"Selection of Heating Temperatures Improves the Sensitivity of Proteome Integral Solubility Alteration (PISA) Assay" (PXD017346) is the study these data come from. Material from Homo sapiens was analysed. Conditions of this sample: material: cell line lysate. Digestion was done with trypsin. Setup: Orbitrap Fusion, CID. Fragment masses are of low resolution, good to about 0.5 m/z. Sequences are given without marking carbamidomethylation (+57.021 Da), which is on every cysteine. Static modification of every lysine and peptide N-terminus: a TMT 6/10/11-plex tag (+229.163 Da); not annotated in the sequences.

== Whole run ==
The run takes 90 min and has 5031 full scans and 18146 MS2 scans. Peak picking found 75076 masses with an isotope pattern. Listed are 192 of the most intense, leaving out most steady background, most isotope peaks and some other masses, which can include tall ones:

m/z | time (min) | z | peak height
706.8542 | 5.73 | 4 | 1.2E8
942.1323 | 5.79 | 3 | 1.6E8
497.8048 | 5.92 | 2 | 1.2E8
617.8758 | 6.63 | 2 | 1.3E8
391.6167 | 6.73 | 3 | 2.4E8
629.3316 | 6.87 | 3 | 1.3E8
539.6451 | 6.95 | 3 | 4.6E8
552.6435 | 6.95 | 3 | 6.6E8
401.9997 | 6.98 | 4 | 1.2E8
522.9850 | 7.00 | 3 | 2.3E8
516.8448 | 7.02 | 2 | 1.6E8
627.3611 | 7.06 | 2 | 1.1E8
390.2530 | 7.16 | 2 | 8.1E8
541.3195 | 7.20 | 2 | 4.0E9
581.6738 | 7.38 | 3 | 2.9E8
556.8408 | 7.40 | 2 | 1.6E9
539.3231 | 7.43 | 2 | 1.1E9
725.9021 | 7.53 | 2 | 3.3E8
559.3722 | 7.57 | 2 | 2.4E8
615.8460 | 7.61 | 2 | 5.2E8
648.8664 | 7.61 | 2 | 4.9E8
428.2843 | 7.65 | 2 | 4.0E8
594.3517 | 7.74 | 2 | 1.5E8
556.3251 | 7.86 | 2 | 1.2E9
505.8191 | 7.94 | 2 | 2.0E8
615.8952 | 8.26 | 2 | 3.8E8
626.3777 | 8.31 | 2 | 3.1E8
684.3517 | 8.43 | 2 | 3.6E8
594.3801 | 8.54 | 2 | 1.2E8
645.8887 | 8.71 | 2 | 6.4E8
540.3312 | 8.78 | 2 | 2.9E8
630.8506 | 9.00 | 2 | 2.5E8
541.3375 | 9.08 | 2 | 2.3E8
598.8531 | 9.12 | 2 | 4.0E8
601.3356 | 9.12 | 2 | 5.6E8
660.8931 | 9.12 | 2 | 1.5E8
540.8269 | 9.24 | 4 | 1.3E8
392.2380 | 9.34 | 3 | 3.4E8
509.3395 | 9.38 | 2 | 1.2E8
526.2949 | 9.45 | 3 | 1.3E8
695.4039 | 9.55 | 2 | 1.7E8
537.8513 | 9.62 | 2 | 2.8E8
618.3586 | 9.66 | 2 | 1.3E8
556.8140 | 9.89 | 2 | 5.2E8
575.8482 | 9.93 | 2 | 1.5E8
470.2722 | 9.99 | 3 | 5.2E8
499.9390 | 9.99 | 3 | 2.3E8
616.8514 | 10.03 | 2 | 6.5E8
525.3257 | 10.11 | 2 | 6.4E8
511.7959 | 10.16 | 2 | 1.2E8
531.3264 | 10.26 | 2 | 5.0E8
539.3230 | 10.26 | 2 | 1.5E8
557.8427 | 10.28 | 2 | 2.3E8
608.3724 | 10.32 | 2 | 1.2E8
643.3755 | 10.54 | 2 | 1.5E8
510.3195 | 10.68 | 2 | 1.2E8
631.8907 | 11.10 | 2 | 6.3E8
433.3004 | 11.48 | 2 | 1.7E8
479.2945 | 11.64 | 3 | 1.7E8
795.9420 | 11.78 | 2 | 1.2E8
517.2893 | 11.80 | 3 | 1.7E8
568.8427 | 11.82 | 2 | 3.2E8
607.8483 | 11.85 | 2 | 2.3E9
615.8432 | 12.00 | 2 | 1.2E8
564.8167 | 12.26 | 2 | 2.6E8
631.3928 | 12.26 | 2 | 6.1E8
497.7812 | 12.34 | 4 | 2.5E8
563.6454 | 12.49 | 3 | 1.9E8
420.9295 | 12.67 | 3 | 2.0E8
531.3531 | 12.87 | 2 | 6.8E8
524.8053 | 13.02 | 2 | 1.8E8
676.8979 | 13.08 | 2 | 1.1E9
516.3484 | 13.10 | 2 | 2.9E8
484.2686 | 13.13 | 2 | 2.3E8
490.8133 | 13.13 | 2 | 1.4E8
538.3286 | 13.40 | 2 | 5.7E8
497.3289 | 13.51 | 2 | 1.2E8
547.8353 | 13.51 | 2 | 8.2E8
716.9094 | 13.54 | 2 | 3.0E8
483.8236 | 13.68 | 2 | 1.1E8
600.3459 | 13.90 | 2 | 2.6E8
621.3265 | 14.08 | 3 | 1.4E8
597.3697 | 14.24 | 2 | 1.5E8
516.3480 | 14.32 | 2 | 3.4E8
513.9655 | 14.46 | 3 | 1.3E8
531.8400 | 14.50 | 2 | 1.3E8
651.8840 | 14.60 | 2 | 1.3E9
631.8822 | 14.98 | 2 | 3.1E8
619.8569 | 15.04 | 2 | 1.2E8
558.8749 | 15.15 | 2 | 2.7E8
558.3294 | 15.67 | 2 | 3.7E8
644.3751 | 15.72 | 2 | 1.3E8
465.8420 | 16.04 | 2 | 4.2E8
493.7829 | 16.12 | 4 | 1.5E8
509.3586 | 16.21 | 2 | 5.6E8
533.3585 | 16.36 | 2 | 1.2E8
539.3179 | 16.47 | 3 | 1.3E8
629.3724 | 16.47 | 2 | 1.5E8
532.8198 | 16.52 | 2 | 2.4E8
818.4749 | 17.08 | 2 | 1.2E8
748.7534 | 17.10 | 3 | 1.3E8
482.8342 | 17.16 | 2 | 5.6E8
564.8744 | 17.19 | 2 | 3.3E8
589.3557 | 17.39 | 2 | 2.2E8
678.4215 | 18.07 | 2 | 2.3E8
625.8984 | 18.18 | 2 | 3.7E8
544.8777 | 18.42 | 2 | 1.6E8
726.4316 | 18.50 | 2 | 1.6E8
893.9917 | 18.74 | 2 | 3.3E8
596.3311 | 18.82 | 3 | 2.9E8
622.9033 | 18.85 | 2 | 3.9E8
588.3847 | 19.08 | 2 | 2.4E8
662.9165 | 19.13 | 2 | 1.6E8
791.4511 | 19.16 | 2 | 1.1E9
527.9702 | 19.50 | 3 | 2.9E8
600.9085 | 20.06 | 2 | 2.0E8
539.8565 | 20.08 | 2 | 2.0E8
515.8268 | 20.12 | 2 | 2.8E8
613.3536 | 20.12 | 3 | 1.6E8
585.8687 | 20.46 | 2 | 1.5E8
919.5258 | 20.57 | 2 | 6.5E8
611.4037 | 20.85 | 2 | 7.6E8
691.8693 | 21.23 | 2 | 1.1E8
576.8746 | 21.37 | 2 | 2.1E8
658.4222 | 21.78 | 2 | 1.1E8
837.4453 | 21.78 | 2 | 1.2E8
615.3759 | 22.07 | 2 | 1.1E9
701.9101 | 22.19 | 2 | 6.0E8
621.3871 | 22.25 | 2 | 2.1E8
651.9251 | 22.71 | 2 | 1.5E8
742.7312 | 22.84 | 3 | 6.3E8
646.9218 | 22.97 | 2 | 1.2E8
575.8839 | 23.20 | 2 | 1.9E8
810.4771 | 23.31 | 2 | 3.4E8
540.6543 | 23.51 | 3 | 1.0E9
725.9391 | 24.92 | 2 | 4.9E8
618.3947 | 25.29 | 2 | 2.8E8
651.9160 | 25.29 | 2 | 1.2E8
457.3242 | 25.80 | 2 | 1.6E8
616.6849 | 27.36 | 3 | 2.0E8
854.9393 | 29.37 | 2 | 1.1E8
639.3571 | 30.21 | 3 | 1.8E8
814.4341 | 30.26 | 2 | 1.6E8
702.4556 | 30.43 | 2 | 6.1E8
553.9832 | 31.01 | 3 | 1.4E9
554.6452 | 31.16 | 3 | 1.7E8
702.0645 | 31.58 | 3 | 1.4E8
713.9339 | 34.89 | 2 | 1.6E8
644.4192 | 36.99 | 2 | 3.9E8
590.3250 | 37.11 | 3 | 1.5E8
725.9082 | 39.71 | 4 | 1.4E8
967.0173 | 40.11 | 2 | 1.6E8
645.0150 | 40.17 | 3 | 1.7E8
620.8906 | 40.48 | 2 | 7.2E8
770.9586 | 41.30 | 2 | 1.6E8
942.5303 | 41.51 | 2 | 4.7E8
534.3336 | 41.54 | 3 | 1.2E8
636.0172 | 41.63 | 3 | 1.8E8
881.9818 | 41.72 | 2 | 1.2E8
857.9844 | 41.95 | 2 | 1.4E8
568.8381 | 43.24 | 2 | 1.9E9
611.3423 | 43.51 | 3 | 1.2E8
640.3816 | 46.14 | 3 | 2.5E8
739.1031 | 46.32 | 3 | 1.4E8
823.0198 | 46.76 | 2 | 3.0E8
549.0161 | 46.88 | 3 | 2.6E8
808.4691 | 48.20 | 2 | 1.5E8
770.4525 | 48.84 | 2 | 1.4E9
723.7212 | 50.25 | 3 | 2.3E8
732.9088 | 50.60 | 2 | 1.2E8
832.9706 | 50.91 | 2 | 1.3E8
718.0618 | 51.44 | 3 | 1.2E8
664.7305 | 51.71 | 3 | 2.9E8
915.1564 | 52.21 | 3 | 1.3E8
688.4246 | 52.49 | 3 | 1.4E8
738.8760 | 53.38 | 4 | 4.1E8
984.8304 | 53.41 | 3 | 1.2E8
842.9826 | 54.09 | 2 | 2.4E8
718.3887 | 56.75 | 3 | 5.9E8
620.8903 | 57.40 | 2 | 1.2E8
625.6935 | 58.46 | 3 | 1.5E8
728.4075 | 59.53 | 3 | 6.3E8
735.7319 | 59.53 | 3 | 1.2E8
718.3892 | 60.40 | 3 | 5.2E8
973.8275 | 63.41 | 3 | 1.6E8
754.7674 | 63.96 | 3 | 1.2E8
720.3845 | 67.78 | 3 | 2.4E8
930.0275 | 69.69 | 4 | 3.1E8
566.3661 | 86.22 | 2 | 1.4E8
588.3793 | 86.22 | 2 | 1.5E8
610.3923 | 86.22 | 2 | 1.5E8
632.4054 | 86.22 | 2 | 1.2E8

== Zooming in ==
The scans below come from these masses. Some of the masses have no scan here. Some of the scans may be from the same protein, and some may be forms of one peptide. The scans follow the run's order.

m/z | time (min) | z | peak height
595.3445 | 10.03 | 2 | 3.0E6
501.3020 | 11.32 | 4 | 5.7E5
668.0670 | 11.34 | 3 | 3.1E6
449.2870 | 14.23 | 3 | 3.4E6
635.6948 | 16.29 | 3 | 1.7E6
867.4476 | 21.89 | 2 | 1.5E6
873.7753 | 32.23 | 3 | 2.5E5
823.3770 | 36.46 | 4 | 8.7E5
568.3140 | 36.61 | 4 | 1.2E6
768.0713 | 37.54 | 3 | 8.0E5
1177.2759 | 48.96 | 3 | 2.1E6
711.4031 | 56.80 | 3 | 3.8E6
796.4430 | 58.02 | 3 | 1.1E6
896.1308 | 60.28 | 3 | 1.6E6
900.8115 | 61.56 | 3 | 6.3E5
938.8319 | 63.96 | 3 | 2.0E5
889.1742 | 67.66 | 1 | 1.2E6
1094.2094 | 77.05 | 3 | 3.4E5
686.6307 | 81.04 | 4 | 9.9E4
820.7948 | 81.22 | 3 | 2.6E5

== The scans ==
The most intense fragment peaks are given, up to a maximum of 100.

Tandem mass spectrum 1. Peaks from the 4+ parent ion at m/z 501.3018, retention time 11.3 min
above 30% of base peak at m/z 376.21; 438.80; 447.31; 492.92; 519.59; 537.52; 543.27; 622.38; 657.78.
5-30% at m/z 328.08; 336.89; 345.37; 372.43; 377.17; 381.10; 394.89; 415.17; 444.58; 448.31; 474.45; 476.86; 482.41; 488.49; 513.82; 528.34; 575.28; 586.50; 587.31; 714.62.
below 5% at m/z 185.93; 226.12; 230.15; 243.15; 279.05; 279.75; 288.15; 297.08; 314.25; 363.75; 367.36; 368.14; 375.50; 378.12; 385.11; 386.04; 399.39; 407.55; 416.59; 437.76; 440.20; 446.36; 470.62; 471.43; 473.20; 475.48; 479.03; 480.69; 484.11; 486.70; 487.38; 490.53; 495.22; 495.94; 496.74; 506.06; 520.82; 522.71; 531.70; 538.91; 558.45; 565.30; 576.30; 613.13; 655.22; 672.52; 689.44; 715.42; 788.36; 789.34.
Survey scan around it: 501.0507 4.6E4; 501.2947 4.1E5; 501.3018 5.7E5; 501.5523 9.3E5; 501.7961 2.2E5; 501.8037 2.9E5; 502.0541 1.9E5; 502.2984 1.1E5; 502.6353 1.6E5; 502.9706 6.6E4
ID: TPHPVLTPVAANQAK (confidence 99%)
Fragment ions:
y1 +K 376.21
y2 +A 447.31
y3 +Q 575.28
y4 +N 689.44
b3 +TPH 565.30
b7^2 488.49
b9^2 +PV 586.50
b11^2 +AA 657.78
b12^2 +N 714.62
y1 iso1 377.17
y2 iso1 448.31

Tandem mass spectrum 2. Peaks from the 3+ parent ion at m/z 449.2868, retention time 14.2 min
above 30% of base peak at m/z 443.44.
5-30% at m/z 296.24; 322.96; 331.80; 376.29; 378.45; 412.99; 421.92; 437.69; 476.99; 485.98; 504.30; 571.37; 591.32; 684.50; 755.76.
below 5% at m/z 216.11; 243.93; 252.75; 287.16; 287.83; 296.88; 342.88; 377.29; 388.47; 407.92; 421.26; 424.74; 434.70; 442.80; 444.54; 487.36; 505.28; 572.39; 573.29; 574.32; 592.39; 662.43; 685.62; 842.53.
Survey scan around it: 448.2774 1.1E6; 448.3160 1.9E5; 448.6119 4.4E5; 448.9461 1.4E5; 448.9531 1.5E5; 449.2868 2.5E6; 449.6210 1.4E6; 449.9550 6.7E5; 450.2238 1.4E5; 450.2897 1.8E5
ID: EVLLASQK (confidence 99%)
Fragment ions:
y1 +K 376.29
y2 +Q 504.30
y2^2 252.75
y3 +S 591.32
y3^2 296.24
y4 +A 662.43
y4^2 331.80
b3 +EVL 571.37
b4 +L 684.50
b4^2 342.88
b5^2 +A 378.45
b6 +S 842.53
b6^2 421.92
b7^2 +Q 485.98
b7-18^2 476.99
precursor-18^3 443.44
y1 iso1 377.29
y2 iso1 505.28
b3 iso1 572.39
y3 iso1 592.39
b4 iso1 685.62

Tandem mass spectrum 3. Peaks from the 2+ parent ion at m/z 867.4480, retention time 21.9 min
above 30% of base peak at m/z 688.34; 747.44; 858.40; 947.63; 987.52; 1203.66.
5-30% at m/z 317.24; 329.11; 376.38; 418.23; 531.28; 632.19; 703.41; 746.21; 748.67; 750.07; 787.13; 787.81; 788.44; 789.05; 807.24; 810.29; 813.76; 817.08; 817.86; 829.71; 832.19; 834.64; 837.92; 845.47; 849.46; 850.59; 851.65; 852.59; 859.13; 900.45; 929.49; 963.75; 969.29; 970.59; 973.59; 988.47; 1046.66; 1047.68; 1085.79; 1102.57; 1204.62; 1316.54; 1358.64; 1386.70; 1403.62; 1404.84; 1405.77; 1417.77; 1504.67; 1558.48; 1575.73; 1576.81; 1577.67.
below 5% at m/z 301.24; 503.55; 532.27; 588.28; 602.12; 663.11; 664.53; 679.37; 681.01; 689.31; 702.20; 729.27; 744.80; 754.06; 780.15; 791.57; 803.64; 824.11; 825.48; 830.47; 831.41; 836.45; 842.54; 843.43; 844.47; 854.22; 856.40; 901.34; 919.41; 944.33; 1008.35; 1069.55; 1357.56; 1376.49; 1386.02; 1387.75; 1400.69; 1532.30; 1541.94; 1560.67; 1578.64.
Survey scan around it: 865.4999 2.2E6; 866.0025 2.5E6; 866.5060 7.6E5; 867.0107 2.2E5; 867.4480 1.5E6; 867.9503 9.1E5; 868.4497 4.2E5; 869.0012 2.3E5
ID: SGEEDWRNRLSR (confidence 75%)
Fragment ions:
y4 531.28
y7 +WRN 987.52
y8 +D 1102.57
y11 +GEE 1417.77
b1 +S 317.24
b4 +GEE 632.19
b5 +D 747.44
b8 +WRN 1203.66
y7-17 970.59
y11-17 1400.69
b5-18 729.27
precursor-18^2 858.40
y4 iso1 532.27
y7 iso1 988.47
b8 iso1 1204.62

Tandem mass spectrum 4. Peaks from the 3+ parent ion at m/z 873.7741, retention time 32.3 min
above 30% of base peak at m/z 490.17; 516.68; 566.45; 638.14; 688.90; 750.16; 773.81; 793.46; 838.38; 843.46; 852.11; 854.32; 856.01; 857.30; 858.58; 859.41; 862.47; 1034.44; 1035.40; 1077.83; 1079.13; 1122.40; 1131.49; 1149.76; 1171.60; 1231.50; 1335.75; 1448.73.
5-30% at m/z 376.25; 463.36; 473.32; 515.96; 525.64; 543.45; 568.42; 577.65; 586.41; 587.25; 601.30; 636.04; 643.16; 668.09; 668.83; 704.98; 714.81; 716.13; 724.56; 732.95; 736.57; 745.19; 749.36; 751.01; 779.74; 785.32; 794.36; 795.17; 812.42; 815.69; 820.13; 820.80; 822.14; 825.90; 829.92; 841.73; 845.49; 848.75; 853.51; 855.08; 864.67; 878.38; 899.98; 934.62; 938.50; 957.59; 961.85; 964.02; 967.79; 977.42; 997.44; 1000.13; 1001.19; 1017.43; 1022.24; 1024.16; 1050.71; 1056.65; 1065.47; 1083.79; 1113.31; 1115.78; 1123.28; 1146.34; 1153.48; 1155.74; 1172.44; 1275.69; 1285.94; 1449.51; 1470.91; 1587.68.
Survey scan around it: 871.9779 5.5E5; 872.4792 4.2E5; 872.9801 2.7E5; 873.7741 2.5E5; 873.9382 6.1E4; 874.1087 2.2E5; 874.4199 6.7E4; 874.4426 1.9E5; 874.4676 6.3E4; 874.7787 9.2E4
ID: ENYLEATVWIHGDNEENK (confidence 99%)
Fragment ions:
y1 +K 376.25
y2 +N 490.17
y5 +NEE 862.47
y6 +D 977.42
y7 +G 1034.44
y8 +H 1171.60
y8^2 586.41
y9^2 +I 643.16
y10 +W 1470.91
y11^2 +V 785.32
y17^2 1131.49
b2 +EN 473.32
b4 +YL 749.36
b5 +E 878.38
b7 +AT 1050.71
b8 +V 1149.76
b9 +W 1335.75
b10 +I 1448.73
b11^2 +H 793.46
b12^2 +G 822.14
b15^2 +DNE 1001.19
b17^2 +EN 1122.40
b16-18^2 1056.65
y7 iso1 1035.40
y8 iso1 1172.44

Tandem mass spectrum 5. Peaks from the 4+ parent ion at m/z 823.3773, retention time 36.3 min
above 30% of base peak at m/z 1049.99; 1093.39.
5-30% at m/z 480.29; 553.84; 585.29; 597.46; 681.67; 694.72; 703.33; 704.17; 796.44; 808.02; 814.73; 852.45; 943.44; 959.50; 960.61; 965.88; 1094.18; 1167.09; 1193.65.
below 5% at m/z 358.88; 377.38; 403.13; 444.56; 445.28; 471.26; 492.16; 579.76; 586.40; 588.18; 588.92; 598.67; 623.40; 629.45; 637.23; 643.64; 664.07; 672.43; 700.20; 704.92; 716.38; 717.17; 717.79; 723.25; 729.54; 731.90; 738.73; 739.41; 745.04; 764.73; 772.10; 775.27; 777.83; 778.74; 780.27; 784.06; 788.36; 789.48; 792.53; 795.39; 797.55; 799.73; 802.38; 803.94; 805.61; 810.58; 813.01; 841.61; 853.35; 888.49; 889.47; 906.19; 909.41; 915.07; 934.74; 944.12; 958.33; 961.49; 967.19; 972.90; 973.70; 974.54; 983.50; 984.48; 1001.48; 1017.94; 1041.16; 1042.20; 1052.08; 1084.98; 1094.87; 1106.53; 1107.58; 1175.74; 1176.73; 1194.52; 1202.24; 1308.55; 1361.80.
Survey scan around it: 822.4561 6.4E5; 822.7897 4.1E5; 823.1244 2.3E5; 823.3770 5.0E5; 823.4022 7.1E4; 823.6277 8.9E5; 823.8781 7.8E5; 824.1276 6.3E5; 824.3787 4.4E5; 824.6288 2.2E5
ID: GAINMGDAFSPAPAGNQGPPPMMGMNM[Oxidation]NNR (confidence 70%); else GAINMGDAFSPAPAGNQGPPPMMGM[Oxidation]NMNNR (confidence 25%)
Fragment ions (best match):
y7 852.45
y8 +M 983.50
y12^2 703.33
y13^2 +G 731.90
y18^2 965.88
y21^2 +SPA 1093.39
y23^2 +AF 1202.24
b3 +GAI 471.26
b4 +N 585.29
b7 +MGD 888.49
b8 +A 959.50
b8^2 480.29
b9 +F 1106.53
b9^2 553.84
b18^2 943.44
b10^2 or y10-18^2 597.46
b4 iso1 586.40
y7 iso1 853.35
b7 iso1 889.47
b8 iso1 960.61
y8 iso1 984.48
b9 iso1 1107.58

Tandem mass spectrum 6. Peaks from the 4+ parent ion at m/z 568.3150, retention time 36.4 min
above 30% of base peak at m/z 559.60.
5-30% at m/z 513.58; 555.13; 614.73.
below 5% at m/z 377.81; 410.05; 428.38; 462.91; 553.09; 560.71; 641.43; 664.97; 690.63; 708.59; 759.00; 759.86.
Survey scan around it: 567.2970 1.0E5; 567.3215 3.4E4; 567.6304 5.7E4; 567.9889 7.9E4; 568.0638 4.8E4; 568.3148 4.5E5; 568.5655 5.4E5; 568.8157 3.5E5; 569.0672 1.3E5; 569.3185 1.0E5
ID: GLLGALTSTPYSPTQHLER (confidence 90%)
Fragment ions:
y10^2 614.73
y11^2 +T 664.97
y12^2 +S 708.59
y13^2 +T 759.00
b5 641.43
b7^2 +LT 428.38
b9-18^2 or b3 513.58

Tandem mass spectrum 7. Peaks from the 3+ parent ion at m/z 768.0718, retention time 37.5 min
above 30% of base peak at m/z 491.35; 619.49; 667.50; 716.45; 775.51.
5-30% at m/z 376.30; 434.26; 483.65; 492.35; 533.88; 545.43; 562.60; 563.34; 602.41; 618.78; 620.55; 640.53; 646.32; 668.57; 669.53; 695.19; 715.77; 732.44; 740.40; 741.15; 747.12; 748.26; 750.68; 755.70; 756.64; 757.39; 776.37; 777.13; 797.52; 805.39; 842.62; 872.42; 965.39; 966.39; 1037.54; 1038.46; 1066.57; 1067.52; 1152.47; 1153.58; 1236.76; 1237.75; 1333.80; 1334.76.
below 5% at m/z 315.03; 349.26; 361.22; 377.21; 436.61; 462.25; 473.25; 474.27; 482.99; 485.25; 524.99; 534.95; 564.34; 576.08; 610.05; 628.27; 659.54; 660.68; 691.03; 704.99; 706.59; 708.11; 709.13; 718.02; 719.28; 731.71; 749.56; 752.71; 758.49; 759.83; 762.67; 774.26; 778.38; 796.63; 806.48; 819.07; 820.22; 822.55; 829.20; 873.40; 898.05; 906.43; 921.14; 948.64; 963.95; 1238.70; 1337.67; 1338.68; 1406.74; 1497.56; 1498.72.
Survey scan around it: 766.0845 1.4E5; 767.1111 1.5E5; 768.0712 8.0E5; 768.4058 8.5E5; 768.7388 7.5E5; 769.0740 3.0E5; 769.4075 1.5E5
ID: MLATEPPPGITCWQDK (confidence 99%)
Fragment ions:
y1 +K 376.30
y2 +D 491.35
y3 +Q 619.49
y4 +W 805.39
y5 +C 965.39
y9 1333.80
y9^2 667.50
y10^2 +P 715.77
y12^2 +EP 829.20
b1 +M 361.22
b3 +LA 545.43
b4 +T 646.32
b5 +E 775.51
b6 +P 872.42
b11 1337.67
b11^2 669.53
y3-17 602.41
b12-18^2 740.40
b8^2 or y6^2 533.88
y8^2 or b10^2 618.78
y6 or b8 1066.57
b10 or y8 1236.76
y1 iso1 377.21
y2 iso1 492.35
y3 iso1 620.55
b5 iso1 776.37
y4 iso1 806.48
b6 iso1 873.40
y5 iso1 966.39
y9 iso1 1334.76
b11 iso1 1338.68

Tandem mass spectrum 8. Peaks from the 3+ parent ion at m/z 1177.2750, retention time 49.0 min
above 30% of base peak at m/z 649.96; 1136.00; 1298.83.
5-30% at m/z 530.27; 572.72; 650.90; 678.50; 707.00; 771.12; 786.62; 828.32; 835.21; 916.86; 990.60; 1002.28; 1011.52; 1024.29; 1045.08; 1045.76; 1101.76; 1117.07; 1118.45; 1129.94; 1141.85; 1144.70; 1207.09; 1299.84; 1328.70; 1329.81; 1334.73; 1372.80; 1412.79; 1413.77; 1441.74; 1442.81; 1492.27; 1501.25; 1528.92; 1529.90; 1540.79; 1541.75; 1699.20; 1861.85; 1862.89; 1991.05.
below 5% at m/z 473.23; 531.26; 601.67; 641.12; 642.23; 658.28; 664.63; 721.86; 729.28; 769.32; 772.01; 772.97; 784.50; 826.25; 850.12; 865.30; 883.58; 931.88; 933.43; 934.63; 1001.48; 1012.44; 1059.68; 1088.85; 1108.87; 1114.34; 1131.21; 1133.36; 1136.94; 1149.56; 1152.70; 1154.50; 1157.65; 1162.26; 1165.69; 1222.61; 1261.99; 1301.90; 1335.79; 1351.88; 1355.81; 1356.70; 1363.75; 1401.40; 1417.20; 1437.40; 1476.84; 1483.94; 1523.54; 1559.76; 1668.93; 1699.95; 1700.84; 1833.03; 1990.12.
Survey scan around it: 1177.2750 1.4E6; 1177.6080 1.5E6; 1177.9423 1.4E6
ID: no reliable match

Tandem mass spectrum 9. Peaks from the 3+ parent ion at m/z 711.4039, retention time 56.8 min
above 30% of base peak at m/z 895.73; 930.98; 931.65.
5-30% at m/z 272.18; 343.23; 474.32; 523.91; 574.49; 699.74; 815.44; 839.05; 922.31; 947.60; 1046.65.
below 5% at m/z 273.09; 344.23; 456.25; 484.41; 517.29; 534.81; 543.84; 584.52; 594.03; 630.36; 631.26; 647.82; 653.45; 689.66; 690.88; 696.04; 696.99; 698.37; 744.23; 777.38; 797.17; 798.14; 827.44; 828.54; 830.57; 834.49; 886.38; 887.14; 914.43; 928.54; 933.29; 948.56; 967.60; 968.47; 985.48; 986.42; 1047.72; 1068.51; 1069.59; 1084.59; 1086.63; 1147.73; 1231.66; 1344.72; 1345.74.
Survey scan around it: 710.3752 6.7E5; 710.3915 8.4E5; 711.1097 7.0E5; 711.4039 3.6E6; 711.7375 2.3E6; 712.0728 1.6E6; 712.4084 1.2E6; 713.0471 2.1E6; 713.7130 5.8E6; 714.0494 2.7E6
ID: TSVLFGLVTGTENQLAPR (confidence 99%)
Fragment ions:
y2 +PR 272.18
y3 +A 343.23
y4 +L 456.25
y6 +NQ 698.37
y7 +E 827.44
y9 +GT 985.48
y10 +T 1086.63
b3 +TSV 517.29
b4 +L 630.36
b5 +F 777.38
b6 +G 834.49
b7 +L 947.60
b7^2 474.32
b8 +V 1046.65
b8^2 523.91
b9 +T 1147.73
b9^2 574.49
b11^2 +GT 653.45
b14^2 +ENQ 839.05
b15^2 +L 895.73
b16^2 +A 930.98
y10-18 1068.51
b10-18^2 594.03
b16-18^2 922.31
b4 iso1 631.26
y7 iso1 828.54
b7 iso1 948.56
y9 iso1 986.42
b8 iso1 1047.72
y10-18 iso1 1069.59

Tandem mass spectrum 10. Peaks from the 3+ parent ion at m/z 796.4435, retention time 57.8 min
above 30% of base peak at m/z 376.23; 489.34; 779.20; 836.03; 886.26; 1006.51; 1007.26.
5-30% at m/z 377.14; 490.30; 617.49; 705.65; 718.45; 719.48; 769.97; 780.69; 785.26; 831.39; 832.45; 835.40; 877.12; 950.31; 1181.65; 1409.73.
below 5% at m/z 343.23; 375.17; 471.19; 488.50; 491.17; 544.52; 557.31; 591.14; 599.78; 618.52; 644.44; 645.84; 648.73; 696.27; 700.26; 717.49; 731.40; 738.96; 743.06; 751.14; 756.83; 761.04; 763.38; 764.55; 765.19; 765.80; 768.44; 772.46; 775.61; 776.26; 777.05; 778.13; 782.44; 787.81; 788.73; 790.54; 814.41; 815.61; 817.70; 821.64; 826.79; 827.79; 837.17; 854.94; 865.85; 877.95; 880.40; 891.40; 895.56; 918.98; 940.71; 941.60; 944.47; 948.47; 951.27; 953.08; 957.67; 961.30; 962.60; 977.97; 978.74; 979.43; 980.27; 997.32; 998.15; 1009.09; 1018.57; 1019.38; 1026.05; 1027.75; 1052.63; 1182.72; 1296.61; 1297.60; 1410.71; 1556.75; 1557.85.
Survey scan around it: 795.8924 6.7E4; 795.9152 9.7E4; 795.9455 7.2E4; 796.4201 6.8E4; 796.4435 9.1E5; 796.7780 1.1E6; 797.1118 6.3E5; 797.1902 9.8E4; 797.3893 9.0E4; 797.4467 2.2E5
ID: VDISSTEGYDLFITQLK (confidence 99%)
Fragment ions:
y1 +K 376.23
y2 +L 489.34
y3 +Q 617.49
y4 +T 718.45
y5 +I 831.39
y6 +F 978.74
b3 +VDI 557.31
b9 1181.65
b10 +D 1296.61
b11 +L 1409.73
b12 +F 1556.75
b12^2 779.20
b13^2 +I 835.40
b14^2 +T 886.26
b15^2 +Q 950.31
b16^2 +L 1006.51
b14-18^2 877.12
b11^2 or y10-17^2 705.65
b12-18^2 or y11-17^2 769.97
y1 iso1 377.14
y2 iso1 490.30
y3 iso1 618.52
y4 iso1 719.48
b9 iso1 1182.72
b10 iso1 1297.60
b11 iso1 1410.71
b12 iso1 1557.85

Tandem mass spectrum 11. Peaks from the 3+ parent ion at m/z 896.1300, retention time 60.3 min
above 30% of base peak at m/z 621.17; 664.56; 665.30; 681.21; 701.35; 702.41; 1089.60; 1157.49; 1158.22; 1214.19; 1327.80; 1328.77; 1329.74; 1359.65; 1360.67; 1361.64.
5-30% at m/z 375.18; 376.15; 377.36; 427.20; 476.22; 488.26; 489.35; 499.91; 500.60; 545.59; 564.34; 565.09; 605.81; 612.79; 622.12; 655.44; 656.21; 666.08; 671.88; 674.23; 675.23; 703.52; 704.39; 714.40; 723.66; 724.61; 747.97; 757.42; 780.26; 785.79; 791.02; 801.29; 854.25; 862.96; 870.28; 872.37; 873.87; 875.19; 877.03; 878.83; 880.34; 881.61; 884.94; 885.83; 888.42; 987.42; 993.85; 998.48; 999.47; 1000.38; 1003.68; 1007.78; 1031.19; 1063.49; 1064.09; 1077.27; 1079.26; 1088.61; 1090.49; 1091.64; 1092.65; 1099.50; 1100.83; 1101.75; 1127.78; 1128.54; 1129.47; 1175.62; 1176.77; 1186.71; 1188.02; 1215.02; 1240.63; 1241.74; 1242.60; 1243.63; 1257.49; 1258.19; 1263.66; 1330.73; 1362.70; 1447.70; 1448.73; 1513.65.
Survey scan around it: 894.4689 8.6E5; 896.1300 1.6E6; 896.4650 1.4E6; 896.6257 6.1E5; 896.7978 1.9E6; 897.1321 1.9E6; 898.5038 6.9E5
ID: FVPQPAEELSPSSPMDAWILSR (confidence 99%)
Fragment ions:
y3 +LSR 375.18
y4 +I 488.26
y5 +W 674.23
y9 1088.61
y10 +S 1175.62
y12 +PS 1359.65
y18^2 993.85
b1 +F 377.36
b2 +V 476.22
b4 +PQ 701.35
b7 +PAE 998.48
b9 +EL 1240.63
b10 +S 1327.80
b10^2 664.56
b13-18^2 791.02
b9 iso1 1241.74

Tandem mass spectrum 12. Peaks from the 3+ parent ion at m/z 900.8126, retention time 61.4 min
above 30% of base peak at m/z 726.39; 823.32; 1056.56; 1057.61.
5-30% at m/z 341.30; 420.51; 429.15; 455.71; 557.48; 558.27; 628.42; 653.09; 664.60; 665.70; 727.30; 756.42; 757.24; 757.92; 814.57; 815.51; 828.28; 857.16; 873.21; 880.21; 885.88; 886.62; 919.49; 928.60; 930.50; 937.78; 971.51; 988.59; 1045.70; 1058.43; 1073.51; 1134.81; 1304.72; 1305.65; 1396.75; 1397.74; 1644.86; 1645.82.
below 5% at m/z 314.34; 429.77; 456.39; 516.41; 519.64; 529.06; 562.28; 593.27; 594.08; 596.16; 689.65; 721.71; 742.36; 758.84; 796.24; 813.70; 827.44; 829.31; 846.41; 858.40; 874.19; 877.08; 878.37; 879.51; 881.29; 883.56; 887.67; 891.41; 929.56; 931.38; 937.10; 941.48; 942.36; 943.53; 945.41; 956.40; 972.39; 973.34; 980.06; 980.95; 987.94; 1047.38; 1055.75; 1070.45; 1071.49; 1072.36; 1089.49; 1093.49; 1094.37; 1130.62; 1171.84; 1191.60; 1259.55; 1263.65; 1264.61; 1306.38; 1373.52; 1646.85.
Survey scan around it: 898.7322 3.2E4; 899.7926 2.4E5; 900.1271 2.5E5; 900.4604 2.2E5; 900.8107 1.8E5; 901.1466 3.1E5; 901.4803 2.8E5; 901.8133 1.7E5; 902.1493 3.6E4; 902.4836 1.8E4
ID: DLVAQTAQPDQPNYGFPLDLLR (confidence 99%)
Fragment ions:
y4 516.41
y6 +PL 726.39
y8 +GF 930.50
y11 +PNY 1304.72
y11^2 653.09
y14 +PDQ 1644.86
y14^2 823.32
b3 +DLV 557.48
b4 +A 628.42
b5 +Q 756.42
b7 +TA 928.60
b8 +Q 1056.56
b11 +PDQ 1396.75
b21^2 1263.65
y6 iso1 727.30
b7 iso1 929.56
y8 iso1 931.38
b8 iso1 1057.61
y11 iso1 1305.65
b11 iso1 1397.74
y14 iso1 1645.82

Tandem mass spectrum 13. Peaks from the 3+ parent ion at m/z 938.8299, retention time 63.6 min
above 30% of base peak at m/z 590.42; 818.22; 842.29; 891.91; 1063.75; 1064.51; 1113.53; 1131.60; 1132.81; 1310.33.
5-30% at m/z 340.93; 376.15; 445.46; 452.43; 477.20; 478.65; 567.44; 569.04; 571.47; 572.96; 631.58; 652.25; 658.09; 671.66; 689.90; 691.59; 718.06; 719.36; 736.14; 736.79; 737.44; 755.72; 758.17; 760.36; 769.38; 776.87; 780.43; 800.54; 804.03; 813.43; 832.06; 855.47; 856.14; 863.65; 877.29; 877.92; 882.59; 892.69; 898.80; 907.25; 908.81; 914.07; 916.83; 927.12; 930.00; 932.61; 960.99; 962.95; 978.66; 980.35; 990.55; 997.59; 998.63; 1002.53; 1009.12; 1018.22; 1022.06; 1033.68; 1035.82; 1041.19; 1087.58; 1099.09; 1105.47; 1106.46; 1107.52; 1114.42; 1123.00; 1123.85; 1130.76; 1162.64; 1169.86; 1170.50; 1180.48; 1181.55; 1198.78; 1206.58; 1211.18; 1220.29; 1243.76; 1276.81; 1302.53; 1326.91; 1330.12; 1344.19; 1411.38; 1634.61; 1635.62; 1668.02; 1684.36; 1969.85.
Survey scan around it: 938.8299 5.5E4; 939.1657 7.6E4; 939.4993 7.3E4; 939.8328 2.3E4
ID: VLEFHFEPNEYFTNEVLTK (confidence 99%)
Fragment ions:
y1 +K 376.15
y2 +T 477.20
y3 +L 590.42
y6 +NEV 932.61
y7 +T 1033.68
y8 +F 1180.48
y12^2 842.29
y13^2 +E 907.25
y16^2 +FHF 1123.00
y18^2 +LE 1243.76
b3 +VLE 571.47
b5 +FH 855.47
b6 +F 1002.53
b7 +E 1131.60
b11 1634.61
b11^2 818.22
b12^2 +F 891.91
b15^2 +TNE 1063.75
b17^2 +VL 1169.86
b18^2 +T 1220.29
y5-18 800.54
y8-18 1162.64
b12-18^2 882.59
b18-18^2 1211.18
y10^2 or b10^2 736.79
b16^2 or b7-18 1113.53

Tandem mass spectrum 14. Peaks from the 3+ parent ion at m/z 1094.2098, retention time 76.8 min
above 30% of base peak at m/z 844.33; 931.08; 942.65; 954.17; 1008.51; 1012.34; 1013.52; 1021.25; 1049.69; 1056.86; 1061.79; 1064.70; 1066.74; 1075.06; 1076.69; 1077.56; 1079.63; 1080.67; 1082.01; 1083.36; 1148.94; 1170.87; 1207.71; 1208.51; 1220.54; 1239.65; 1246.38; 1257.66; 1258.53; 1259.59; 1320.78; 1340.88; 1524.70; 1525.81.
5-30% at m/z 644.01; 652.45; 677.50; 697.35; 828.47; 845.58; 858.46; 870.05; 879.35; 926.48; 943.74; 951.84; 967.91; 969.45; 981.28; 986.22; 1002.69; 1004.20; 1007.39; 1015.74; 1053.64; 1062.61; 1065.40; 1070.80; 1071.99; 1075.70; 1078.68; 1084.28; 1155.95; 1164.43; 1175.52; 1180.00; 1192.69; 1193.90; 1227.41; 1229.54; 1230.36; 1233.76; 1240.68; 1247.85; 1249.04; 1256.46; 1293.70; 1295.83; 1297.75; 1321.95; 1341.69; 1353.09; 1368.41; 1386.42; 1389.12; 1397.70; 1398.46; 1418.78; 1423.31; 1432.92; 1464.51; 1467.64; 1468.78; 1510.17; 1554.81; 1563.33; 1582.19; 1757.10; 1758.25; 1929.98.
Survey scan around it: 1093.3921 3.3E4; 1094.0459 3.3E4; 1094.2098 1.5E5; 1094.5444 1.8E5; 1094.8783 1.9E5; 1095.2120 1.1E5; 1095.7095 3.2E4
ID: GCSYFYSYPAVCEFLQHNNLLSILR (confidence 99%)
Fragment ions:
y7 828.47
y8 +N 942.65
y9 +H 1079.63
y10 +Q 1207.71
y11 +L 1320.78
y17^2 1012.34
b4 697.35
b5 +F 844.33
b6 +Y 1007.39
b8 +SY 1257.66
b11 +PAV 1524.70
b14^2 +CEF 981.28
b20^2 1340.88
a8 1229.54
y8 iso1 943.74
y11 iso1 1321.95

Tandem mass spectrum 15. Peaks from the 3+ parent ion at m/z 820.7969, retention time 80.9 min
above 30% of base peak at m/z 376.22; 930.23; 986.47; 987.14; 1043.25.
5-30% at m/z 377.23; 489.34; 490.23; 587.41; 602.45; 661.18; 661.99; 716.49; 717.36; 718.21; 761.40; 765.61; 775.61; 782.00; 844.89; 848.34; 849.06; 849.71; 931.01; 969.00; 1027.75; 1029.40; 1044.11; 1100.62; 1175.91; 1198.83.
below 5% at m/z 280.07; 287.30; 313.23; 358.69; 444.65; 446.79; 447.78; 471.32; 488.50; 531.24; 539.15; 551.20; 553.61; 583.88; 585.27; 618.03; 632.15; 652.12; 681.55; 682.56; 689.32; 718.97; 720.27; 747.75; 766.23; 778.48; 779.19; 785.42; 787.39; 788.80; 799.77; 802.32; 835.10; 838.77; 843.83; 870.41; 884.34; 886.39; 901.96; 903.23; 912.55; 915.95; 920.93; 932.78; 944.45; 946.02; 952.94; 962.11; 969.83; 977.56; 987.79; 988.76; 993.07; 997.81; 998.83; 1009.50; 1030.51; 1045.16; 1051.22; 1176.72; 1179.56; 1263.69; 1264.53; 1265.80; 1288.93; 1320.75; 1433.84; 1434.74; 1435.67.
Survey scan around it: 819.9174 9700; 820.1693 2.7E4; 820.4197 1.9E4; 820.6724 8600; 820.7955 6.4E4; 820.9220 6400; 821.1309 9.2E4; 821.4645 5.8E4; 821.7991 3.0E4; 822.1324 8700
ID: TLDLIDEAYGLDFYILK (confidence 99%)
Fragment ions:
y1 +K 376.22
y2 +L 489.34
y3 +I 602.45
y4 +Y 765.61
y5 +F 912.55
y6 +D 1027.75
y10^2 716.49
b5 785.42
b8 +DEA 1100.62
b9 +Y 1263.69
b10 +G 1320.75
b10^2 661.18
b11 +L 1433.84
b14^2 +DFY 930.23
b15^2 +I 986.47
b16^2 +L 1043.25
y2-18 471.32
y1 iso1 377.23
y2 iso1 490.23
b11 iso1 1434.74

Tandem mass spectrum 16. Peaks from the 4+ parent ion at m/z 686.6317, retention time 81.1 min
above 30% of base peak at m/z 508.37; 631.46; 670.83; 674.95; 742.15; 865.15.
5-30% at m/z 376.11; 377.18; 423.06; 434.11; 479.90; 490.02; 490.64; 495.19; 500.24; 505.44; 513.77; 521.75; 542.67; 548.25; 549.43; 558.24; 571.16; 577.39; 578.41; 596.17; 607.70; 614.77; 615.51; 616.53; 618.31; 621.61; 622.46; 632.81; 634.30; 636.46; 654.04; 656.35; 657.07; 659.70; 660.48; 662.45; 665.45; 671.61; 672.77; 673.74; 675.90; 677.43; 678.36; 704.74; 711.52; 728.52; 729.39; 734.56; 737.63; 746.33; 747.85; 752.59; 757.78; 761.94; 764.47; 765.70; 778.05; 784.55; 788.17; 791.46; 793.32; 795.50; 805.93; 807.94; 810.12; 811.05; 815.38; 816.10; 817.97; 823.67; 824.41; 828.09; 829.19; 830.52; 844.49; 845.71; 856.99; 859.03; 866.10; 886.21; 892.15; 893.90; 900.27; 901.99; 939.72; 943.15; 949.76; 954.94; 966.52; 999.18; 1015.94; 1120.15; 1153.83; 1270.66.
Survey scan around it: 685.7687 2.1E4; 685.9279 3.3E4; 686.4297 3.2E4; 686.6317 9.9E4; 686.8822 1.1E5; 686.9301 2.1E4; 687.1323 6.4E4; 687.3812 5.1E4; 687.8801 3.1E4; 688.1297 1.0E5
ID: LAELPCLEDLVFVGNPLEEK (confidence 99%)
Fragment ions:
y1 +K 376.11
y2 +E 505.44
y3 +E 634.30
y5 +PL 844.49
y6^2 +N 479.90
y7^2 +G 508.37
y9^2 +FV 631.46
y11^2 +LV 737.63
b4 656.35
b9 1270.66
b11^2 +LV 742.15
b12^2 +F 815.38
b13^2 +V 865.15
b16^2 +GNP 999.18
b18^2 +LE 1120.15
y1 iso1 377.18

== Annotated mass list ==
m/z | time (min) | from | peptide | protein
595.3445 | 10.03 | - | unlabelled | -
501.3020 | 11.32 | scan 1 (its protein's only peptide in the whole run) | TPHPVLTPVAANQAK | NUP214 (rests on one peptide)
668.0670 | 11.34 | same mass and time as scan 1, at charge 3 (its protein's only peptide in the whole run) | TPHPVLTPVAANQAK | NUP214 (rests on one peptide)
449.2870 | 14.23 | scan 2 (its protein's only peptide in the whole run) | EVLLASQK | MRPS16 (rests on one peptide)
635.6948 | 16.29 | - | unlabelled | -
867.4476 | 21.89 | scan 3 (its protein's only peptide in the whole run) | SGEEDWRNRLSR (uncertain) | SVIL, if the peptide is right (rests on one peptide)
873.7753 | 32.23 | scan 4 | ENYLEATVWIHGDNEENK | DIS3
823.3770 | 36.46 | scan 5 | GAINMGDAFSPAPAGNQGPPPMMGMNM[Oxidation]NNR (site uncertain) | PSPC1
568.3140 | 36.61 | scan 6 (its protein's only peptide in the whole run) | GLLGALTSTPYSPTQHLER | CYRIB (rests on one peptide)
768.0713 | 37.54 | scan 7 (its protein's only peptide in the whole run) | MLATEPPPGITCWQDK | UBE2T (rests on one peptide)
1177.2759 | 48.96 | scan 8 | unlabelled | -
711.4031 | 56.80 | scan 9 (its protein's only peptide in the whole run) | TSVLFGLVTGTENQLAPR | COG1 (rests on one peptide)
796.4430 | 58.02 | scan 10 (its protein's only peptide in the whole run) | VDISSTEGYDLFITQLK | BIRC6 (rests on one peptide)
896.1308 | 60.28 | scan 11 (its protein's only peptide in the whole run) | FVPQPAEELSPSSPMDAWILSR | VARS2 (rests on one peptide)
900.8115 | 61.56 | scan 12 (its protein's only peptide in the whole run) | DLVAQTAQPDQPNYGFPLDLLR | FAM91A1 (rests on one peptide)
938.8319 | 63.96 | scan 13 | VLEFHFEPNEYFTNEVLTK | NAP1L1
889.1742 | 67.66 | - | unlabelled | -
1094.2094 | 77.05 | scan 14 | GCSYFYSYPAVCEFLQHNNLLSILR | PPP3CA (or a close relative)
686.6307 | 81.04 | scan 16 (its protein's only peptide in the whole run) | LAELPCLEDLVFVGNPLEEK | DNAL1 (rests on one peptide)
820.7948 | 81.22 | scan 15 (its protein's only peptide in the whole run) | TLDLIDEAYGLDFYILK | MRPL28 (rests on one peptide)